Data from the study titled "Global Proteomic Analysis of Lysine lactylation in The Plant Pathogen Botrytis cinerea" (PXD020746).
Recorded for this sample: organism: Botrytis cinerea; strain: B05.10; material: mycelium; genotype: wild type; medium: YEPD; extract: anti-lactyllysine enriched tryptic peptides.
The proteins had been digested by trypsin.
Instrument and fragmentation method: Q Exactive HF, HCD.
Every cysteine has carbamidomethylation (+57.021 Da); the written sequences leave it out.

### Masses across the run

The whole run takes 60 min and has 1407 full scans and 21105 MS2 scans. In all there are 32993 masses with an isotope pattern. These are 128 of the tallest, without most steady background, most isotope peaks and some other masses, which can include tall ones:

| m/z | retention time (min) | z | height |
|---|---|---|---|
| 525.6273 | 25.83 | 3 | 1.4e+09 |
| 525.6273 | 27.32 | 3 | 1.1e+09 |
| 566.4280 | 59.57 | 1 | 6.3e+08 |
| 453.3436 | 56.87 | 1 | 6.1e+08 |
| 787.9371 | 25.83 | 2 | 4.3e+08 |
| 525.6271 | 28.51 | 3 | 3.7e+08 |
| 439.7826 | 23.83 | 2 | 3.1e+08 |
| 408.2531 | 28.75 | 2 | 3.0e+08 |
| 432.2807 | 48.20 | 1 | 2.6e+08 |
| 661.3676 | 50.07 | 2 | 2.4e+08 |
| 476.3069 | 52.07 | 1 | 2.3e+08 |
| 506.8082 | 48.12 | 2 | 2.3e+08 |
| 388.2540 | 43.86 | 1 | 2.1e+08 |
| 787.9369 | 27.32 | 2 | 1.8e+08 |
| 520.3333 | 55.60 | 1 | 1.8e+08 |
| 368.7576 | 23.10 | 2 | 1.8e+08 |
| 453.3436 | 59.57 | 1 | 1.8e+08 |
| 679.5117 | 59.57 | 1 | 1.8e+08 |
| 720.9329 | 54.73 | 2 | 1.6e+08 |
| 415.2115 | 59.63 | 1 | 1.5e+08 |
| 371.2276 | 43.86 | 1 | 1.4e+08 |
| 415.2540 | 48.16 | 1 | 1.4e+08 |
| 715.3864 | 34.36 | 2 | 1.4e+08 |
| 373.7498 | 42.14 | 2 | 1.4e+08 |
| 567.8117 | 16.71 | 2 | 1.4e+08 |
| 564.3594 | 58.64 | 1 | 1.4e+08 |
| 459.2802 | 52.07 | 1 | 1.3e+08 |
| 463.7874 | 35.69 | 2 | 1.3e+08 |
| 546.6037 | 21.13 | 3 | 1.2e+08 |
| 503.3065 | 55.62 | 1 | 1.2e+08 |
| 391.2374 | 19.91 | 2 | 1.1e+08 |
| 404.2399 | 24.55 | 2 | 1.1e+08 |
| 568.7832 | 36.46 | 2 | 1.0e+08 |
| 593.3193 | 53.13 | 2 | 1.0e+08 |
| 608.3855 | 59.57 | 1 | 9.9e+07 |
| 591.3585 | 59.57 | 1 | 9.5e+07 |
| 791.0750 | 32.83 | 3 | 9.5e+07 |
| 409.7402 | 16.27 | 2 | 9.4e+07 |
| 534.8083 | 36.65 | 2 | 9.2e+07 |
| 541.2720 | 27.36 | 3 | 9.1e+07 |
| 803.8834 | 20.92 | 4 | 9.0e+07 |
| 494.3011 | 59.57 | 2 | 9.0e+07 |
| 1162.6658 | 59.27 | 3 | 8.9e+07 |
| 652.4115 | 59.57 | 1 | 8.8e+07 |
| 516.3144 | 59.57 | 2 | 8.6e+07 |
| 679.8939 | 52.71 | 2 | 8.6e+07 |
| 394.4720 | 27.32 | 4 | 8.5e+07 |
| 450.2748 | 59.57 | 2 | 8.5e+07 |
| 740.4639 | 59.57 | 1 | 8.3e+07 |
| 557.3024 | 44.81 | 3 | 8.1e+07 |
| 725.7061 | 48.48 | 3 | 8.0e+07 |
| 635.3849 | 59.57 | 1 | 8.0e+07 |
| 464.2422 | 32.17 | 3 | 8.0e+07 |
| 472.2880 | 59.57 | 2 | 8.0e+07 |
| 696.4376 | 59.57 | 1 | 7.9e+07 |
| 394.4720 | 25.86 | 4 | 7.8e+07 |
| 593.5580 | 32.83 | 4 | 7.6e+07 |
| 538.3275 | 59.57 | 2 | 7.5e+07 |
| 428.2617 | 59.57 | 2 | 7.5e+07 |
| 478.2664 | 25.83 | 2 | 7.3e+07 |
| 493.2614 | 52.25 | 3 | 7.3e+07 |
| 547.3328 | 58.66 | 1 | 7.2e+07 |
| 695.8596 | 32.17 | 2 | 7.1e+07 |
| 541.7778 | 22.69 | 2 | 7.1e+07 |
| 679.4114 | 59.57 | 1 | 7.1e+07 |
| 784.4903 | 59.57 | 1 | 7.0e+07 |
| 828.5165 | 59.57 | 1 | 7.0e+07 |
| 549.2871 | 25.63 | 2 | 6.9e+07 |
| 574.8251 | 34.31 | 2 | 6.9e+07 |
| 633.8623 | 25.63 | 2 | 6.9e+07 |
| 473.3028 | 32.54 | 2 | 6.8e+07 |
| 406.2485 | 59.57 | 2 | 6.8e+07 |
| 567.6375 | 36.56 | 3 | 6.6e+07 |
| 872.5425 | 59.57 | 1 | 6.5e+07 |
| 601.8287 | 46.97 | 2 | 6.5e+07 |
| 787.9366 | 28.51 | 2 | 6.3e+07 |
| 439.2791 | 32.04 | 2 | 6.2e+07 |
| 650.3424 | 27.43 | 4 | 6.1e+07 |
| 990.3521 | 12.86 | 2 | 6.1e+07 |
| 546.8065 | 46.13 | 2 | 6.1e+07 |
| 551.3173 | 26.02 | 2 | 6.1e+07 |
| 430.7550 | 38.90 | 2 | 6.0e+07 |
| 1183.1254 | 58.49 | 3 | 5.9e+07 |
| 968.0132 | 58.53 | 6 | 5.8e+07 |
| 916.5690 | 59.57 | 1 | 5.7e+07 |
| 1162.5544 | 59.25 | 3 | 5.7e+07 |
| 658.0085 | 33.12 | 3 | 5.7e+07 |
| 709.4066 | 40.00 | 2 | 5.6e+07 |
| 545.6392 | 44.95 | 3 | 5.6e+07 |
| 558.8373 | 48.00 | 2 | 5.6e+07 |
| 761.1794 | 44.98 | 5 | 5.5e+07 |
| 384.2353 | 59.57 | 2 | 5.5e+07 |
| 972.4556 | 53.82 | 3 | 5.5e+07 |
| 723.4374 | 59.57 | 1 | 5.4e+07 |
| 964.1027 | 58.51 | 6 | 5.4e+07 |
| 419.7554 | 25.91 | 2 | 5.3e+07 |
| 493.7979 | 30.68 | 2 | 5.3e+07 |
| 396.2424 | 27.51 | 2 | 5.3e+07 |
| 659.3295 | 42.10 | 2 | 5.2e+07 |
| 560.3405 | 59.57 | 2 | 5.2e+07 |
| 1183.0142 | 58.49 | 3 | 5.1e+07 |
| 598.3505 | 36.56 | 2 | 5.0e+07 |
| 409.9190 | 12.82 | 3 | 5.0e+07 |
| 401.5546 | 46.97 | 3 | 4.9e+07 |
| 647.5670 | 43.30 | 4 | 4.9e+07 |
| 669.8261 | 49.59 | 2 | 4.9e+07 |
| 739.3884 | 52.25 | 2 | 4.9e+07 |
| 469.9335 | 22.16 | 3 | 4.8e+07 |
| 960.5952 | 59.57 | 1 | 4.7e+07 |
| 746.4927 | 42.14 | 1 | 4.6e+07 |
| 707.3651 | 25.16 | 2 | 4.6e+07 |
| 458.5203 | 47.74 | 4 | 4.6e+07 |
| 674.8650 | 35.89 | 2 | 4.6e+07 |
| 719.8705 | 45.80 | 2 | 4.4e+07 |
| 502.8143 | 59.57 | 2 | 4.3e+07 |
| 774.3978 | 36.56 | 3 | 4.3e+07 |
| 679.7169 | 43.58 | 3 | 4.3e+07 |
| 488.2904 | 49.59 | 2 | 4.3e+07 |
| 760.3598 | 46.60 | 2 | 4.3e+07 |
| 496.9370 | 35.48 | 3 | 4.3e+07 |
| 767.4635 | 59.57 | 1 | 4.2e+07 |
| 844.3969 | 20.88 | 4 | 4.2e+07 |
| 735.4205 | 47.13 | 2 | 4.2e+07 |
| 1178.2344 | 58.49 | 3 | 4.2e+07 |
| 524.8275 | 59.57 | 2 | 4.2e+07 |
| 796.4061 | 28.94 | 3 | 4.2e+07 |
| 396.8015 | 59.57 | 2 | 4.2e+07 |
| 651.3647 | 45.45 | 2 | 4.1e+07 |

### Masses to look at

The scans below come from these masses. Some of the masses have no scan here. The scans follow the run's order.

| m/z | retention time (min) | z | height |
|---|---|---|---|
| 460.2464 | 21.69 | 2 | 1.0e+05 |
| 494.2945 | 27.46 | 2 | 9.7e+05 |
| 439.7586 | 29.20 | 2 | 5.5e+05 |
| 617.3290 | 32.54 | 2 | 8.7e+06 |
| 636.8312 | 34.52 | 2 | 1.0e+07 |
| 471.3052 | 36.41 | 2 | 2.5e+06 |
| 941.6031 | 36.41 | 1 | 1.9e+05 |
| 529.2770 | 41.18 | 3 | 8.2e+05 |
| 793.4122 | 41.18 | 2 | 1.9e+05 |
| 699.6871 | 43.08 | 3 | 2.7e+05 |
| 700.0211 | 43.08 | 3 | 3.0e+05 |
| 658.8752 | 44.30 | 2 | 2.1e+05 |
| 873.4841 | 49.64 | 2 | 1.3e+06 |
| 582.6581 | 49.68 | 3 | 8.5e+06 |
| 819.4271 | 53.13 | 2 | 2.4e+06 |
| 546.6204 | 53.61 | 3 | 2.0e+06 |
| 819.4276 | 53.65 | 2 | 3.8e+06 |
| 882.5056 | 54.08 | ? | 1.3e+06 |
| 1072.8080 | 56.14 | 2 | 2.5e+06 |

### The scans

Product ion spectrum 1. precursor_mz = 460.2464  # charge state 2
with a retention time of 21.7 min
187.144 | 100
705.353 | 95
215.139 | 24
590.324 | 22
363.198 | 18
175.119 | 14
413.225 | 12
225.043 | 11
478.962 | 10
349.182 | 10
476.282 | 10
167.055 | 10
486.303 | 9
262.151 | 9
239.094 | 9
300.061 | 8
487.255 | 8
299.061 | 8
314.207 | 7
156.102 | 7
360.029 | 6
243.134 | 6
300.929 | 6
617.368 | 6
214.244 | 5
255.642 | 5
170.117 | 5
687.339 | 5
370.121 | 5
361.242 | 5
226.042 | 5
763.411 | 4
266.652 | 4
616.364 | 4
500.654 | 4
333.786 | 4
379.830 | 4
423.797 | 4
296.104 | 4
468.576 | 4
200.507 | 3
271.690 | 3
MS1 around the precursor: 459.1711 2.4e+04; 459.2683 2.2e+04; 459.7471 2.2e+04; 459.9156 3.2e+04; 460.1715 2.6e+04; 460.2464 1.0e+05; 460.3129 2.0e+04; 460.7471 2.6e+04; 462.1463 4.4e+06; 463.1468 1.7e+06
Likeliest peptide: TLDNITSR [0.95]
Assignments: 187.144 (a2) | 705.353 (y6) | 215.139 (b2) | 590.324 (y5) | 363.198 (y3) | 175.119 (y1) | 476.282 (y4) | 262.151 (y2) | 687.339 (y6-H2O)

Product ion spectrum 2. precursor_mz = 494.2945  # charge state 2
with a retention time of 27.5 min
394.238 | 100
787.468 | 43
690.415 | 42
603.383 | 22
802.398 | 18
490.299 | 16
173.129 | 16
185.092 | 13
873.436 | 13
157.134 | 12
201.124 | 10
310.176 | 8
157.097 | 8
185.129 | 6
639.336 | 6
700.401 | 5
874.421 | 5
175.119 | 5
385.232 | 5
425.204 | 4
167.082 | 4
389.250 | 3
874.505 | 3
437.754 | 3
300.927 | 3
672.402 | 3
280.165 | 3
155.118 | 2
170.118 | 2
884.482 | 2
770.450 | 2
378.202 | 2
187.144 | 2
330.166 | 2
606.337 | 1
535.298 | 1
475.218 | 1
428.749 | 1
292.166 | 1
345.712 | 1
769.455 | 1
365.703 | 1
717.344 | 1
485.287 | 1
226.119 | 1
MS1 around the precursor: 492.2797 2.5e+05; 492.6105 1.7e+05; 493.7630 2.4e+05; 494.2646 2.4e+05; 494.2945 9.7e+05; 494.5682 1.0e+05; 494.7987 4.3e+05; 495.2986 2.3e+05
Likeliest peptide: LSPSLTK[+86.0368]R [0.90]
Assignments: 394.238 (y6 2+) | 787.468 (y6) | 690.415 (y5) | 603.383 (y4) | 490.299 (y3) | 173.129 (a2) | 185.092 (internal-SP) | 201.124 (b2) | 157.097 (internal-SP-CO) | 175.119 (y1) | 385.232 (y6-H2O 2+) | 167.082 (internal-SP-H2O) | 389.250 (y2) | 874.505 (y7) | 437.754 (y7 2+) | 672.402 (y5-H2O) | 280.165 (b3-H2O) | 428.749 (y7-H2O 2+) | 345.712 (y5 2+) | 769.455 (y6-H2O) | 485.287 (p-H2O 2+)

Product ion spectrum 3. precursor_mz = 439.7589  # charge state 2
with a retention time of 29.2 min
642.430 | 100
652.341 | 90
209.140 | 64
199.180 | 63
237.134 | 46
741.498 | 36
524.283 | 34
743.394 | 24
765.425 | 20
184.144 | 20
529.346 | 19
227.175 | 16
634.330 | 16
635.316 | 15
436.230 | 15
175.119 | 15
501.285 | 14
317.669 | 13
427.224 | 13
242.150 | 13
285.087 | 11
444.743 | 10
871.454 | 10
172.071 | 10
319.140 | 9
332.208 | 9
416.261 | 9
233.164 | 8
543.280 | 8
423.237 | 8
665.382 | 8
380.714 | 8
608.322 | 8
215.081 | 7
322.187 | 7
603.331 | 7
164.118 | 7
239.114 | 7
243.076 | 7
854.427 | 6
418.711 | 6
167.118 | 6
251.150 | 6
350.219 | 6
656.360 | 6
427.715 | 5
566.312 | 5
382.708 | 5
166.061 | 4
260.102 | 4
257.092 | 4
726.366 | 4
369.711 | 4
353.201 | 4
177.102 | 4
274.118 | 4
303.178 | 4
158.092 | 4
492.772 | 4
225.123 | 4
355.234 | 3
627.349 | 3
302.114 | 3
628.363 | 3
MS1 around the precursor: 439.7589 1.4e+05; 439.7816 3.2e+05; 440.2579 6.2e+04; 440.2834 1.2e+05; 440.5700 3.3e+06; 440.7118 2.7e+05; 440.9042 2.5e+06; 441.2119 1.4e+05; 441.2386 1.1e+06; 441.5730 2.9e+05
Likeliest peptide: LLQTTFR [0.95]
Assignments: 652.341 (y5) | 199.180 (a2) | 524.283 (y4) | 765.425 (y6) | 227.175 (b2) | 634.330 (y5-H2O) | 635.316 (y5-NH3) | 175.119 (y1) | 317.669 (y5-H2O 2+) | 423.237 (y3) | 322.187 (y2) | 158.092 (y1-NH3) | 355.234 (b3)

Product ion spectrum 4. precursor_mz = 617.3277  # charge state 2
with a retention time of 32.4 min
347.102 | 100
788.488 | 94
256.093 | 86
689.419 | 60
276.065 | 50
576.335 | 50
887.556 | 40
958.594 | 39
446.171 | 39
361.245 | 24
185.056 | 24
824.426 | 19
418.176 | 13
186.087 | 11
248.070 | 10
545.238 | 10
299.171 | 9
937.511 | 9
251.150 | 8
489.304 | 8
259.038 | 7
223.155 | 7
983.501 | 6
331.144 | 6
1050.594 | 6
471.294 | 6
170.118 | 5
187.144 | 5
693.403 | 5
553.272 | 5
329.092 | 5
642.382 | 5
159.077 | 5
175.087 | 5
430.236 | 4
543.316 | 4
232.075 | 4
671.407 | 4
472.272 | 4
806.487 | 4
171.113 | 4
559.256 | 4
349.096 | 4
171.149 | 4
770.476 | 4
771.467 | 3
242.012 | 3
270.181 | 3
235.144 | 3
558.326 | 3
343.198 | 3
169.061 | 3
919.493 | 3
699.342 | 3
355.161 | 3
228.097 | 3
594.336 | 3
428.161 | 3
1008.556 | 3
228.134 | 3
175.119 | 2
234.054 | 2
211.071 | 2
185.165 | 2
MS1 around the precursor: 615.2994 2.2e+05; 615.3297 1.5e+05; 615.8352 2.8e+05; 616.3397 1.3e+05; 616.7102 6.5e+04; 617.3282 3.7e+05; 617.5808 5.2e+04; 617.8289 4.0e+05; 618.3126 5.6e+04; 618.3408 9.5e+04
Likeliest peptide: DCAVVLSQK[+86.0368]K [0.85]
Assignments: 347.102 (b3) | 788.488 (y6) | 689.419 (y5) | 276.065 (b2) | 576.335 (y4) | 887.556 (y7) | 958.594 (y8) | 446.171 (b4) | 361.245 (y2) | 418.176 (a4) | 248.070 (a2) | 545.238 (b5) | 489.304 (y3) | 331.144 (internal-CAV) | 471.294 (y3-H2O) | 329.092 (b3-H2O) | 543.316 (internal-LSQK[+86.0368]) | 232.075 (internal-CA) | 671.407 (y5-H2O) | 472.272 (y3-NH3) | 171.113 (internal-AV) | 770.476 (y6-H2O) | 771.467 (y6-NH3) | 270.181 (internal-AVV) | 558.326 (y4-H2O) | 343.198 (internal-QK[+86.0368]) | 428.161 (b4-H2O)

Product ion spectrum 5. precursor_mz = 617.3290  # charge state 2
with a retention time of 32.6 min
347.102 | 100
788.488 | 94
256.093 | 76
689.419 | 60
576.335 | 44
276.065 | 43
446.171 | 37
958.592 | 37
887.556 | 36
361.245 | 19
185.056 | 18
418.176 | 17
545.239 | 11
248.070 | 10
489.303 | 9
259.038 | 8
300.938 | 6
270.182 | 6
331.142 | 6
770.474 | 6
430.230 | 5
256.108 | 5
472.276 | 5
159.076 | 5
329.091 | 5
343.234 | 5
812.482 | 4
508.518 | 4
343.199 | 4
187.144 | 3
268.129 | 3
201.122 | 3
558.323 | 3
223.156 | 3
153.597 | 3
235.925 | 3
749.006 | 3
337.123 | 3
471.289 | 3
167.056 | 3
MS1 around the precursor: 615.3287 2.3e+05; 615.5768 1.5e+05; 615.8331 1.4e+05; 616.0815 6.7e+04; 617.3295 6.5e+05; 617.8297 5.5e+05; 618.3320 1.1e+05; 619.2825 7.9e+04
Same precursor as scan 4 and at about the same time. Recurring here: scan 4's b5, y2, y3, y4, y5, y6, y7 and y8.
Likeliest peptide: DCAVVLSQK[+86.0368]K [0.85]
Assignments: 347.102 (b3) | 788.488 (y6) | 689.419 (y5) | 576.335 (y4) | 276.065 (b2) | 446.171 (b4) | 958.592 (y8) | 887.556 (y7) | 361.245 (y2) | 418.176 (a4) | 545.239 (b5) | 248.070 (a2) | 489.303 (y3) | 270.182 (internal-AVV) | 331.142 (internal-CAV) | 770.474 (y6-H2O) | 430.230 (internal-SQK[+86.0368]) | 472.276 (y3-NH3) | 329.091 (b3-H2O) | 343.234 (y2-H2O) | 343.199 (internal-QK[+86.0368]) | 201.122 (internal-LS) | 558.323 (y4-H2O) | 471.289 (y8-NH3 2+)

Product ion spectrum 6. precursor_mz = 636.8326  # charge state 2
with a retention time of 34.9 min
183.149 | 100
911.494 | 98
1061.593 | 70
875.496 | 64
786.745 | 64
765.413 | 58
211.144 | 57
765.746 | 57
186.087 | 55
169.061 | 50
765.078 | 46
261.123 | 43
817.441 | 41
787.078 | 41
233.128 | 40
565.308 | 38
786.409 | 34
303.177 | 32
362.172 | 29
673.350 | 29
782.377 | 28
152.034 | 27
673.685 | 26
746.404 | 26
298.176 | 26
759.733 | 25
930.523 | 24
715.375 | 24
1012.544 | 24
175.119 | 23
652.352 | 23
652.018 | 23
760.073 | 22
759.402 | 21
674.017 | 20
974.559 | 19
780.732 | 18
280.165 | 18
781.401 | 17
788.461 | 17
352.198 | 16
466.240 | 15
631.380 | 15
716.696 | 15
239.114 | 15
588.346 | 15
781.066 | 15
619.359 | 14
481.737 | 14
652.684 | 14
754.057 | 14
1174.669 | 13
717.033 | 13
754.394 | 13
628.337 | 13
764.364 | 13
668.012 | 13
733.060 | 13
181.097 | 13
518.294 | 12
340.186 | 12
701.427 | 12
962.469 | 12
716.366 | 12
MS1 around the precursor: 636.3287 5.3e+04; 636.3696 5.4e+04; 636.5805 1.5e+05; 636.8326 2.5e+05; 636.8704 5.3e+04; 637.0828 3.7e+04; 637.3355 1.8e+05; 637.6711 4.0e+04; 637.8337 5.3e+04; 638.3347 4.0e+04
Likeliest peptide: PYTPVSPLDQR [0.99]
Assignments: 911.494 (y8) | 261.123 (b2) | 233.128 (a2) | 303.177 (y2) | 362.172 (b3) | 715.375 (y6) | 1012.544 (y9) | 175.119 (y1) | 628.337 (y5)

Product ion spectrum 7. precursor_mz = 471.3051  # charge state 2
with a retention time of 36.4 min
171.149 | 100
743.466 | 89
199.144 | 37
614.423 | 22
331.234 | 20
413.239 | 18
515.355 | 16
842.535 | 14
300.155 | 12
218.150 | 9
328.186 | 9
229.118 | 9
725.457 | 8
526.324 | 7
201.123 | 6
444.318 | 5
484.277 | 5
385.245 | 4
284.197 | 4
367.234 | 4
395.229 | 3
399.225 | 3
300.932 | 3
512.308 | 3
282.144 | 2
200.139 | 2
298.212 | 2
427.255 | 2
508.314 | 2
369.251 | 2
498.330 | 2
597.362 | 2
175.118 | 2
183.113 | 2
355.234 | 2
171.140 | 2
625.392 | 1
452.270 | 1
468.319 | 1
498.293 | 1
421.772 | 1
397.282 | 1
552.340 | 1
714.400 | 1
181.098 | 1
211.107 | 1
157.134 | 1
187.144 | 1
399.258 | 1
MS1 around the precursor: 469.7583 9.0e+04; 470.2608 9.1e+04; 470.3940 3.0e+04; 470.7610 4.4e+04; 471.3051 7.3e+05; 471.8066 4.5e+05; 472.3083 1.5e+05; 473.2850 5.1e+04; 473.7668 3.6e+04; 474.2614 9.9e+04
Likeliest peptide: VVEVAIIAK [0.99]
Assignments: 171.149 (a2) | 743.466 (y7) | 199.144 (b2) | 614.423 (y6) | 331.234 (y3) | 413.239 (internal-EVAI) | 515.355 (y5) | 842.535 (y8) | 300.155 (internal-EVA) | 218.150 (y2) | 328.186 (b3) | 229.118 (internal-VE) | 725.457 (y7-H2O) | 201.123 (y2-NH3) | 444.318 (y4) | 284.197 (internal-VAI) | 399.225 (internal-VEVA) | 282.144 (internal-EVA-H2O) | 200.139 (y2-H2O) | 298.212 (internal-AII) | 427.255 (b4) | 369.251 (internal-AIIA) | 498.330 (y5-NH3) | 498.293 (b5) | 421.772 (y8 2+) | 397.282 (internal-VAII) | 211.107 (internal-VE-H2O) | 399.258 (a4)

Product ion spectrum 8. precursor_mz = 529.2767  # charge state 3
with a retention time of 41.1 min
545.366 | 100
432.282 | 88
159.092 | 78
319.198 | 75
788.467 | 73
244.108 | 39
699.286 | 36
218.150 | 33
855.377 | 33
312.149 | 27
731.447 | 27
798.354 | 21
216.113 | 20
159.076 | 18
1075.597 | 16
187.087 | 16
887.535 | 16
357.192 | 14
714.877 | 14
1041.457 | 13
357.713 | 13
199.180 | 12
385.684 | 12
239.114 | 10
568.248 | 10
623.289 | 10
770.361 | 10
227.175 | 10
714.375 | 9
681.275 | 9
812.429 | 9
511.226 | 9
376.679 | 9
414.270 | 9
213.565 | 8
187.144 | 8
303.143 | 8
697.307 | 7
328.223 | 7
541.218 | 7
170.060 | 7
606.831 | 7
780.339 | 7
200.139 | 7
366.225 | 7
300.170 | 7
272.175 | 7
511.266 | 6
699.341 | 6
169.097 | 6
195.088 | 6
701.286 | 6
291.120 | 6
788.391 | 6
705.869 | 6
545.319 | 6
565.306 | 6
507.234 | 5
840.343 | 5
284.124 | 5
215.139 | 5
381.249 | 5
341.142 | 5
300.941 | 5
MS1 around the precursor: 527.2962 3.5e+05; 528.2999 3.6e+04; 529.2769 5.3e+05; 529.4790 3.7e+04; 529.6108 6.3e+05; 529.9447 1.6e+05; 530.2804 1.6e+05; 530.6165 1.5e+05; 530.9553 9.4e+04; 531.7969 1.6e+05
Likeliest peptide: GTNTHGMVGWLITAK [0.99]
Assignments: 545.366 (y5) | 432.282 (y4) | 159.092 (imm(W)) | 319.198 (y3) | 788.467 (y7) | 244.108 (internal-GW) | 699.286 (b7) | 218.150 (y2) | 855.377 (b9) | 731.447 (y6) | 798.354 (b8) | 216.113 (internal-GW-CO) | 159.076 (b2) | 1075.597 (y10) | 887.535 (y8) | 357.192 (internal-GWL) | 714.877 (y13 2+ isotope) | 1041.457 (b10) | 357.713 (y6-NH3 2+) | 199.180 (internal-LI-CO) | 239.114 (internal-TH) | 568.248 (b6) | 770.361 (a8) | 227.175 (internal-LI) | 714.375 (y13 2+) | 681.275 (b7-H2O) | 511.226 (b5) | 414.270 (y4-H2O) | 187.144 (internal-IT-CO) | 328.223 (internal-LIT) | 606.831 (y11 2+) | 780.339 (b8-H2O) | 200.139 (y2-H2O) | 366.225 (y6 2+) | 300.170 (internal-WL) | 272.175 (internal-WL-CO) | 195.088 (internal-HG) | 705.869 (y13-NH3 2+) | 215.139 (internal-IT) | 341.142 (b7-H2O 2+)

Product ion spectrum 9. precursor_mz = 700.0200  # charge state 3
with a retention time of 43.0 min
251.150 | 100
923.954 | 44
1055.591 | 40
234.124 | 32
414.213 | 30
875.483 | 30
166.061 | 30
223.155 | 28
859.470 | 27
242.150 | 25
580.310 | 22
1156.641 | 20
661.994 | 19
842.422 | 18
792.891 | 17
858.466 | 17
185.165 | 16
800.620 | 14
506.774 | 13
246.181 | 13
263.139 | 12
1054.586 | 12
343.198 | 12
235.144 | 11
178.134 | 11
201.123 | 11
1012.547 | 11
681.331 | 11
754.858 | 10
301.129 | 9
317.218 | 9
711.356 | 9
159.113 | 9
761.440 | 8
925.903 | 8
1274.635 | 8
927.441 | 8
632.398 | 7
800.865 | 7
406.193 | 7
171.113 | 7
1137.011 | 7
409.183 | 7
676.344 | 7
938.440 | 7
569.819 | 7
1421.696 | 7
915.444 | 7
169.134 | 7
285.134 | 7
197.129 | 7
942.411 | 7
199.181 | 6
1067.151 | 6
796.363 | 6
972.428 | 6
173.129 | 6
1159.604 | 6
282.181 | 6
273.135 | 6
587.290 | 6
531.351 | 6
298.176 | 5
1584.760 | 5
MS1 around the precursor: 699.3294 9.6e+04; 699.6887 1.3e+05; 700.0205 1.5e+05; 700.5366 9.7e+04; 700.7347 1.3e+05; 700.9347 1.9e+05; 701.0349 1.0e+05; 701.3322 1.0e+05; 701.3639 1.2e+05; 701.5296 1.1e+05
Likeliest peptide: LHYVYFDFHNETK[+86.0368]GLK selected as M+1 [0.75]; LHYVYFDFHNETKGLK[+86.0368] selected as M+1 [0.15]
The fragments leave the site open.
Assignments for the first candidate: 251.150 (b2) | 923.954 (y14 2+) | 414.213 (b3) | 875.483 (y7) | 223.155 (a2) | 580.310 (y9 2+) | 661.994 (y15 3+) | 842.422 (y13 2+) | 792.891 (y12 2+) | 506.774 (y8 2+) | 263.139 (internal-YV) | 235.144 (internal-YV-CO) | 1012.547 (y8) | 301.129 (internal-HY) | 317.218 (y3) | 711.356 (y11 2+) | 159.113 (y3 2+) | 761.440 (y6) | 1274.635 (y10) | 632.398 (y5) | 171.113 (internal-GL) | 676.344 (b5) | 938.440 (b7) | 1421.696 (y11) | 915.444 (y14-NH3 2+) | 285.134 (internal-FH) | 1159.604 (y9) | 273.135 (internal-HY-CO) | 531.351 (y4) | 1584.760 (y12)

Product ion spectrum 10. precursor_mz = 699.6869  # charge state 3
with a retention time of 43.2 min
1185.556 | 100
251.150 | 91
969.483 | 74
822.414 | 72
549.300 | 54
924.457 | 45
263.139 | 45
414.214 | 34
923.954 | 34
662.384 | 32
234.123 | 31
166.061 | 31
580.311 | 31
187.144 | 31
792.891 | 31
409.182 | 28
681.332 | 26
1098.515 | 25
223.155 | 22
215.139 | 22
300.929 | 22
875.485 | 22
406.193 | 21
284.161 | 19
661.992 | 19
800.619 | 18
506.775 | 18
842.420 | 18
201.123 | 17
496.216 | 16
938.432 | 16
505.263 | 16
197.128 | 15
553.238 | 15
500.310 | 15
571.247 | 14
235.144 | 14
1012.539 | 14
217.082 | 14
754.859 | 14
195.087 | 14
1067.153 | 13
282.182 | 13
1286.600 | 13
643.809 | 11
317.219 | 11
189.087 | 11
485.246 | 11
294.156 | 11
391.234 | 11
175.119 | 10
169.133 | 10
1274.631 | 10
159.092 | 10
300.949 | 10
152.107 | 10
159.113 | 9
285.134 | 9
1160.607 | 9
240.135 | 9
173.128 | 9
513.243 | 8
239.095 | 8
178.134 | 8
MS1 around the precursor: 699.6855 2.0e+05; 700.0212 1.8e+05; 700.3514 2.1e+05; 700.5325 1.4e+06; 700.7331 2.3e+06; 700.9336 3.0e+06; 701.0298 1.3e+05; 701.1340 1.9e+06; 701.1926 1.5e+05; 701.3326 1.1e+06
Likeliest peptide: LHYVYFDFHNETK[+86.0368]GLK [0.70]; LHYVYFDFHNETKGLK[+86.0368] [0.15]
The fragments leave the site open.
Assignments for the first candidate: 251.150 (b2) | 924.457 (y14 2+ isotope) | 414.214 (b3) | 923.954 (y14 2+) | 580.311 (y9 2+) | 792.891 (y12 2+) | 223.155 (a2) | 875.485 (y7) | 661.992 (y15 3+) | 506.775 (y8 2+) | 842.420 (y13 2+) | 938.432 (b7) | 1012.539 (y8) | 317.219 (y3) | 1274.631 (y10) | 159.113 (y3 2+)

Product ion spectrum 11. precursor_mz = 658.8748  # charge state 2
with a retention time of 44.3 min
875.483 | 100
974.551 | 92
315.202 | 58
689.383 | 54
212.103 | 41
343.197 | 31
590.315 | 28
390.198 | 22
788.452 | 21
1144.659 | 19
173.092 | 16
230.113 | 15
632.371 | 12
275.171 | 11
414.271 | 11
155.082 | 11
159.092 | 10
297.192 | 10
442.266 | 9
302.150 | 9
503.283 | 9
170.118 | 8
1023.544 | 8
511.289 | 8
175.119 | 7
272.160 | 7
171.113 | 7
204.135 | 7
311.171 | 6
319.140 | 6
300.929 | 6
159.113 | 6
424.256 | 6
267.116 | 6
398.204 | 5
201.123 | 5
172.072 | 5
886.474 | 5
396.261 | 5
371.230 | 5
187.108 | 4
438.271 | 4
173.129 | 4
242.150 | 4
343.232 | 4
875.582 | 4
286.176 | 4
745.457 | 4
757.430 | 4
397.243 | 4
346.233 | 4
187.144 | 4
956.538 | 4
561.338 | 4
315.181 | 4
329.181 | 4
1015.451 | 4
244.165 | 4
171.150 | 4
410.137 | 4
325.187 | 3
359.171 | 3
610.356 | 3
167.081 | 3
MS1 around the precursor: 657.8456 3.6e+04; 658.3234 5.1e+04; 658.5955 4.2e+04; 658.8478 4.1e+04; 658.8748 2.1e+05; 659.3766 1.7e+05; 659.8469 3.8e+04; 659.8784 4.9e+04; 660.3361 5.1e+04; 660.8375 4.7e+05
Likeliest peptide: ATGIVSVVSIDAGK [0.99]
Assignments: 875.483 (y9) | 974.551 (y10) | 315.202 (a4) | 689.383 (y7) | 212.103 (b3-H2O) | 343.197 (b4) | 590.315 (y6) | 390.198 (y4) | 788.452 (y8) | 1144.659 (y12) | 173.092 (b2) | 230.113 (b3) | 275.171 (y3) | 414.271 (a5) | 155.082 (b2-H2O) | 442.266 (b5) | 503.283 (y5) | 511.289 (b6-H2O) | 272.160 (internal-TGI) | 171.113 (internal-GI) | 204.135 (y2) | 424.256 (b5-H2O) | 201.123 (internal-SI) | 371.230 (internal-TGIV) | 187.108 (y2-NH3) | 173.129 (internal-SI-CO) | 286.176 (internal-VSV) | 956.538 (y10-H2O) | 325.187 (b4-H2O) | 610.356 (b7-H2O)

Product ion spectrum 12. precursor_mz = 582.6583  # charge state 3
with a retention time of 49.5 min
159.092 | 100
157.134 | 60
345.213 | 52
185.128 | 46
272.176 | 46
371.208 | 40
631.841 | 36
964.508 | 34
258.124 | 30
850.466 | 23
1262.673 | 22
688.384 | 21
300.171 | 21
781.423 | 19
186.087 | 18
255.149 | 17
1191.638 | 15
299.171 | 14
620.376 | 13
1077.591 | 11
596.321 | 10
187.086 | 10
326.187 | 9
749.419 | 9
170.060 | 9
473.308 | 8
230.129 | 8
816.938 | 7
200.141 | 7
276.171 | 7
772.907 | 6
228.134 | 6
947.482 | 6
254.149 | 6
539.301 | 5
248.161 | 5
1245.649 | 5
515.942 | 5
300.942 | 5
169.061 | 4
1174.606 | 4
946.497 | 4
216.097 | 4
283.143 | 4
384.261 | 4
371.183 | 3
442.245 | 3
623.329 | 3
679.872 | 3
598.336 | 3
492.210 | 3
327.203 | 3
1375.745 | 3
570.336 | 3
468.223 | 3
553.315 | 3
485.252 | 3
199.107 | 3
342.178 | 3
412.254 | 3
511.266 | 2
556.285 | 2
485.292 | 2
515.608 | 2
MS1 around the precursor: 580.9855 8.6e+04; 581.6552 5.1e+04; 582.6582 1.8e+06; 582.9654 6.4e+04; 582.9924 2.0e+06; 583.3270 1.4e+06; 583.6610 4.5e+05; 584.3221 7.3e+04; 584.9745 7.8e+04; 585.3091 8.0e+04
Likeliest peptide: IAWLANLNTEFKPTK [0.99]
Assignments: 159.092 (imm(W)) | 157.134 (a2) | 345.213 (y3) | 185.128 (b2) | 272.176 (internal-WL-CO) | 371.208 (b3) | 631.841 (y11 2+) | 964.508 (y8) | 258.124 (internal-AW) | 850.466 (y7) | 1262.673 (y11) | 688.384 (y12 2+) | 300.171 (internal-WL) | 781.423 (y13 2+) | 186.087 (internal-AN) | 1191.638 (y10) | 299.171 (internal-LAN) | 620.376 (y5) | 1077.591 (y9) | 596.321 (y10 2+) | 749.419 (y6) | 473.308 (y4) | 230.129 (internal-AW-CO) | 816.938 (y14 2+) | 200.141 (internal-NL-CO) | 276.171 (internal-FK) | 772.907 (y13-NH3 2+) | 228.134 (internal-NL) | 947.482 (y8-NH3) | 539.301 (y9 2+) | 248.161 (y2) | 1245.649 (y11-NH3) | 1174.606 (y10-NH3) | 946.497 (y8-H2O) | 216.097 (internal-NT) | 442.245 (internal-AWLA) | 623.329 (y11-NH3 2+) | 679.872 (y12-NH3 2+) | 492.210 (internal-NTEF) | 327.203 (y3-H2O) | 485.252 (internal-WLAN) | 199.107 (internal-PT) | 342.178 (internal-NLN) | 412.254 (internal-LANL)

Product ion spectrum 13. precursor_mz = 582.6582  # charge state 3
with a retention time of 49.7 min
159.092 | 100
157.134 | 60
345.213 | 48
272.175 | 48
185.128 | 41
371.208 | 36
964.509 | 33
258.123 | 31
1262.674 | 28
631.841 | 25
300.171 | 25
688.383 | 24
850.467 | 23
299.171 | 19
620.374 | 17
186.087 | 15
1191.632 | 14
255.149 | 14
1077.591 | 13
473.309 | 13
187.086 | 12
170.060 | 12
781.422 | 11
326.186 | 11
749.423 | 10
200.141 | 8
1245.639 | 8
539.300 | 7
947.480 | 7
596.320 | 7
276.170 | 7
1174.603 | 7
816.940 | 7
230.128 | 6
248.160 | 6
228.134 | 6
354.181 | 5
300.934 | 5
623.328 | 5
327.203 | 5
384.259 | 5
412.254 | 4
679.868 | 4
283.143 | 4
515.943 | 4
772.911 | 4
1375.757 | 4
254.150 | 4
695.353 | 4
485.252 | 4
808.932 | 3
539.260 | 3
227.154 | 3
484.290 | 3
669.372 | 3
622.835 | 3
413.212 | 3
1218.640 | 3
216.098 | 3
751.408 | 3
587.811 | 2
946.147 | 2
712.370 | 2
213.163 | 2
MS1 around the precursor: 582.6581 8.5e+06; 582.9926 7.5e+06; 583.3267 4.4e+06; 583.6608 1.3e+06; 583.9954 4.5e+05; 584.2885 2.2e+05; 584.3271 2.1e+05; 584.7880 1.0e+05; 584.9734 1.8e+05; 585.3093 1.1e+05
Same precursor as scan 12 and at about the same time. Recurring here: scan 12's y9 2+, y10, y10 2+, y11, y11 2+, y12 2+, y13 2+ and y14 2+.
Likeliest peptide: IAWLANLNTEFKPTK [0.99]
Assignments: 159.092 (imm(W)) | 157.134 (a2) | 345.213 (y3) | 272.175 (internal-WL-CO) | 185.128 (b2) | 371.208 (b3) | 964.509 (y8) | 258.123 (internal-AW) | 1262.674 (y11) | 631.841 (y11 2+) | 300.171 (internal-WL) | 688.383 (y12 2+) | 850.467 (y7) | 299.171 (internal-LAN) | 620.374 (y5) | 186.087 (internal-AN) | 1191.632 (y10) | 1077.591 (y9) | 473.309 (y4) | 781.422 (y13 2+) | 749.423 (y6) | 200.141 (internal-NL-CO) | 1245.639 (y11-NH3) | 539.300 (y9 2+) | 947.480 (y8-NH3) | 596.320 (y10 2+) | 276.170 (internal-FK) | 1174.603 (y10-NH3) | 816.940 (y14 2+) | 230.128 (internal-AW-CO) | 248.160 (y2) | 228.134 (internal-NL) | 623.328 (y11-NH3 2+) | 327.203 (y3-H2O) | 412.254 (internal-LANL) | 679.868 (y12-NH3 2+) | 772.911 (y13-NH3 2+) | 1375.757 (y12) | 485.252 (internal-WLAN) | 484.290 (b4) | 669.372 (b6) | 622.835 (y11-H2O 2+) | 413.212 (internal-ANLN) | 216.098 (internal-NT) | 587.811 (y10-NH3 2+)

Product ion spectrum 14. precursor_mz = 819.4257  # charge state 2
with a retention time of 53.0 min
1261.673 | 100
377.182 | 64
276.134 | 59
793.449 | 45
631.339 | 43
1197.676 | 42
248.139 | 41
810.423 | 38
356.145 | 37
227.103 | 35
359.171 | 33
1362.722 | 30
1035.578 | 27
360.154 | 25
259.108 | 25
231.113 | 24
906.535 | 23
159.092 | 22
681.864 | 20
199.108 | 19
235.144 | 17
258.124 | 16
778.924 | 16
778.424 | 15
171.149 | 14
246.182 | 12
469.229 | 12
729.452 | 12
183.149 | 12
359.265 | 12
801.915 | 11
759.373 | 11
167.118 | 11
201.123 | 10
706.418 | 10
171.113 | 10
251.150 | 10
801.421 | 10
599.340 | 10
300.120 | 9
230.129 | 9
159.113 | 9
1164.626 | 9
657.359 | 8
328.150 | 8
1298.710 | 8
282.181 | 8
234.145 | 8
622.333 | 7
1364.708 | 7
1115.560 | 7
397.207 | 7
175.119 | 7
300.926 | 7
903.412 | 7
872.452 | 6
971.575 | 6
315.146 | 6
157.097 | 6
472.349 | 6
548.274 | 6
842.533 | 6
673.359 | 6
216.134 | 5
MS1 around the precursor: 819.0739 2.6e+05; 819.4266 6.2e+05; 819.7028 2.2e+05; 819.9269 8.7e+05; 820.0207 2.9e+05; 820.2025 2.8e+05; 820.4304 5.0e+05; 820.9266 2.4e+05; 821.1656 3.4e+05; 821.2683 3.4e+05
Likeliest peptide: QFTPEEISSM[+15.9949]ILVK [0.99]
Assignments: 1261.673 (y11) | 377.182 (b3) | 276.134 (b2) | 793.449 (y7) | 631.339 (y11 2+) | 1197.676 (y11-CH4SO) | 248.139 (a2) | 810.423 (p-H2O 2+) | 356.145 (internal-PEE) | 227.103 (internal-PE) | 359.171 (b3-H2O) | 1362.722 (y12) | 1035.578 (y9) | 360.154 (b3-NH3) | 259.108 (b2-NH3) | 906.535 (y8) | 681.864 (y12 2+) | 199.108 (internal-TP) | 258.124 (b2-H2O) | 246.182 (y2) | 469.229 (internal-PEEI) | 729.452 (y7-CH4SO) | 359.265 (y3) | 201.123 (internal-IS) | 706.418 (y6) | 171.113 (internal-TP-CO) | 599.340 (y11-CH4SO 2+) | 1164.626 (y10) | 328.150 (internal-TPE) | 622.333 (y11-H2O 2+) | 971.575 (y9-CH4SO) | 472.349 (y4) | 842.533 (y8-CH4SO)

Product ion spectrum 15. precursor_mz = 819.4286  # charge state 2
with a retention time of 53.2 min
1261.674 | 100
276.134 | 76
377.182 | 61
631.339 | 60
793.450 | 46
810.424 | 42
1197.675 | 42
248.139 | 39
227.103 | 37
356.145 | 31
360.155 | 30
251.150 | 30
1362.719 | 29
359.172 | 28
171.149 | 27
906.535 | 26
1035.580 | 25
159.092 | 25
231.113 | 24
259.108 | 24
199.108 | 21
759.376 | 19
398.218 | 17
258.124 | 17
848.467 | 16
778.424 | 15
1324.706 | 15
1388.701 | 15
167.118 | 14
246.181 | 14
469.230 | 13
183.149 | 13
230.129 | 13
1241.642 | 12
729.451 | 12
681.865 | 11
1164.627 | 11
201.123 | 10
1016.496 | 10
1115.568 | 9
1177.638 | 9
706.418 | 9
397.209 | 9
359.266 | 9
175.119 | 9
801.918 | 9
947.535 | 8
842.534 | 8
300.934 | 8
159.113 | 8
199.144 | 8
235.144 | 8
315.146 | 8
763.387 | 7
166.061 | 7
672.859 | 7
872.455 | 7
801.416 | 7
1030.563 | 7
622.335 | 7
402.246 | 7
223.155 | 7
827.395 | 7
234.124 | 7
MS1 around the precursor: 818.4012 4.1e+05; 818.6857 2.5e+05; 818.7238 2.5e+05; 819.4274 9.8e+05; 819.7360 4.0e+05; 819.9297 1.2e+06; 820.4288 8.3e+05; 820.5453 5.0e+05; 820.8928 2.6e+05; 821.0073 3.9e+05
Same precursor as scan 14 and at about the same time. Recurring here: that scan's y7, y8, y9, y10, y11, y11 2+, y12 and y12 2+.
Likeliest peptide: QFTPEEISSM[+15.9949]ILVK [0.99]
Assignments: 1261.674 (y11) | 276.134 (b2) | 377.182 (b3) | 631.339 (y11 2+) | 793.450 (y7) | 810.424 (p-H2O 2+) | 1197.675 (y11-CH4SO) | 248.139 (a2) | 227.103 (internal-PE) | 356.145 (internal-PEE) | 360.155 (b3-NH3) | 1362.719 (y12) | 359.172 (b3-H2O) | 906.535 (y8) | 1035.580 (y9) | 259.108 (b2-NH3) | 199.108 (internal-TP) | 258.124 (b2-H2O) | 246.181 (y2) | 469.230 (internal-PEEI) | 729.451 (y7-CH4SO) | 681.865 (y12 2+) | 1164.627 (y10) | 201.123 (internal-IS) | 706.418 (y6) | 359.266 (y3) | 842.534 (y8-CH4SO) | 672.859 (y12-H2O 2+) | 622.335 (y11-H2O 2+) | 827.395 (b7-H2O)

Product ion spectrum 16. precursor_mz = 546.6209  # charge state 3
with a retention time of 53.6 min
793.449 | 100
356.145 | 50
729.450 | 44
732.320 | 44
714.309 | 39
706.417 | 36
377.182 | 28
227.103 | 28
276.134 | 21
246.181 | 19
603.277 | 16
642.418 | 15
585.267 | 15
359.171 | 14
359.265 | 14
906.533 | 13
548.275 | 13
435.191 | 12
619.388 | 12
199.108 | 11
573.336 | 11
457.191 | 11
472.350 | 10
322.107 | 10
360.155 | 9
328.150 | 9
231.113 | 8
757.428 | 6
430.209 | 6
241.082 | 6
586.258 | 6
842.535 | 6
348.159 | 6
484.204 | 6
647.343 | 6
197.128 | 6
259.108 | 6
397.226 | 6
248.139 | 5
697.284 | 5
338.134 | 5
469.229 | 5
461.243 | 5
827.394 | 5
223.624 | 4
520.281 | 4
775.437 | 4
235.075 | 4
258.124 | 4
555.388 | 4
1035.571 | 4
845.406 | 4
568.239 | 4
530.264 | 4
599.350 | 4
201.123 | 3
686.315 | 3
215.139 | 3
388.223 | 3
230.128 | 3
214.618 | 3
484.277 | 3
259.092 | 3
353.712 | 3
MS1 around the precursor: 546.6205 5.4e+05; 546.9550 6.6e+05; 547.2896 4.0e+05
Same neutral mass as scan 15, at another charge and at about the same time. Shared peaks include scan 15's b2, b3, y2, y3, y6, y7, y8 and y9.
Likeliest peptide: QFTPEEISSM[+15.9949]ILVK [0.99]
Assignments: 793.449 (y7) | 356.145 (internal-PEE) | 729.450 (y7-CH4SO) | 732.320 (b6) | 714.309 (b6-H2O) | 706.417 (y6) | 377.182 (b3) | 227.103 (internal-PE) | 276.134 (b2) | 246.181 (y2) | 603.277 (b5) | 642.418 (y6-CH4SO) | 585.267 (b5-H2O) | 359.171 (b3-H2O) | 359.265 (y3) | 906.533 (y8) | 435.191 (internal-ISSM[+15.9949]) | 619.388 (y5) | 199.108 (internal-TP) | 457.191 (internal-TPEE) | 472.350 (y4) | 322.107 (internal-SSM[+15.9949]) | 360.155 (b3-NH3) | 328.150 (internal-TPE) | 241.082 (internal-EE-H2O) | 842.535 (y8-CH4SO) | 348.159 (internal-SM[+15.9949]I) | 259.108 (b2-NH3) | 397.226 (y7 2+) | 248.139 (a2) | 338.134 (internal-PEE-H2O) | 469.229 (internal-PEEI) | 461.243 (internal-SM[+15.9949]IL) | 827.394 (b7-H2O) | 775.437 (y7-H2O) | 235.075 (internal-SM[+15.9949]) | 258.124 (b2-H2O) | 555.388 (y5-CH4SO) | 1035.571 (y9) | 845.406 (b7) | 201.123 (internal-IS) | 388.223 (y7-H2O 2+) | 259.092 (internal-EE) | 353.712 (y6 2+)

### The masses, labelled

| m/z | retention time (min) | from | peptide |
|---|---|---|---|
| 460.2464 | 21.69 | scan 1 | TLDNITSR |
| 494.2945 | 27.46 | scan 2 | LSPSLTK[+86.0368]R |
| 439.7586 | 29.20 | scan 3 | LLQTTFR |
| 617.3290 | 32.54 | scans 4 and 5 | DCAVVLSQK[+86.0368]K |
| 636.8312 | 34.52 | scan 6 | PYTPVSPLDQR |
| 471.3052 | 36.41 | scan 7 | VVEVAIIAK |
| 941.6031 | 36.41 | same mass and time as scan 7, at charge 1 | VVEVAIIAK |
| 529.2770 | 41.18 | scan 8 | GTNTHGMVGWLITAK |
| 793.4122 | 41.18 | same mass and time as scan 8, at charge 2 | GTNTHGMVGWLITAK |
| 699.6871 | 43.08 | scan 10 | LHYVYFDFHNETK[+86.0368]GLK (uncertain) |
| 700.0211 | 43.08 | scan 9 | LHYVYFDFHNETK[+86.0368]GLK selected as M+1 (site uncertain) |
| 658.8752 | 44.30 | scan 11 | ATGIVSVVSIDAGK |
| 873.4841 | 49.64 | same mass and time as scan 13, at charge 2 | IAWLANLNTEFKPTK |
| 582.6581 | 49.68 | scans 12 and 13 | IAWLANLNTEFKPTK |
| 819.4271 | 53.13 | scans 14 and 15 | QFTPEEISSM[+15.9949]ILVK |
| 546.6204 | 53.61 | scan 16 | QFTPEEISSM[+15.9949]ILVK |
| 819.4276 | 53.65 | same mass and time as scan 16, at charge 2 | QFTPEEISSM[+15.9949]ILVK |
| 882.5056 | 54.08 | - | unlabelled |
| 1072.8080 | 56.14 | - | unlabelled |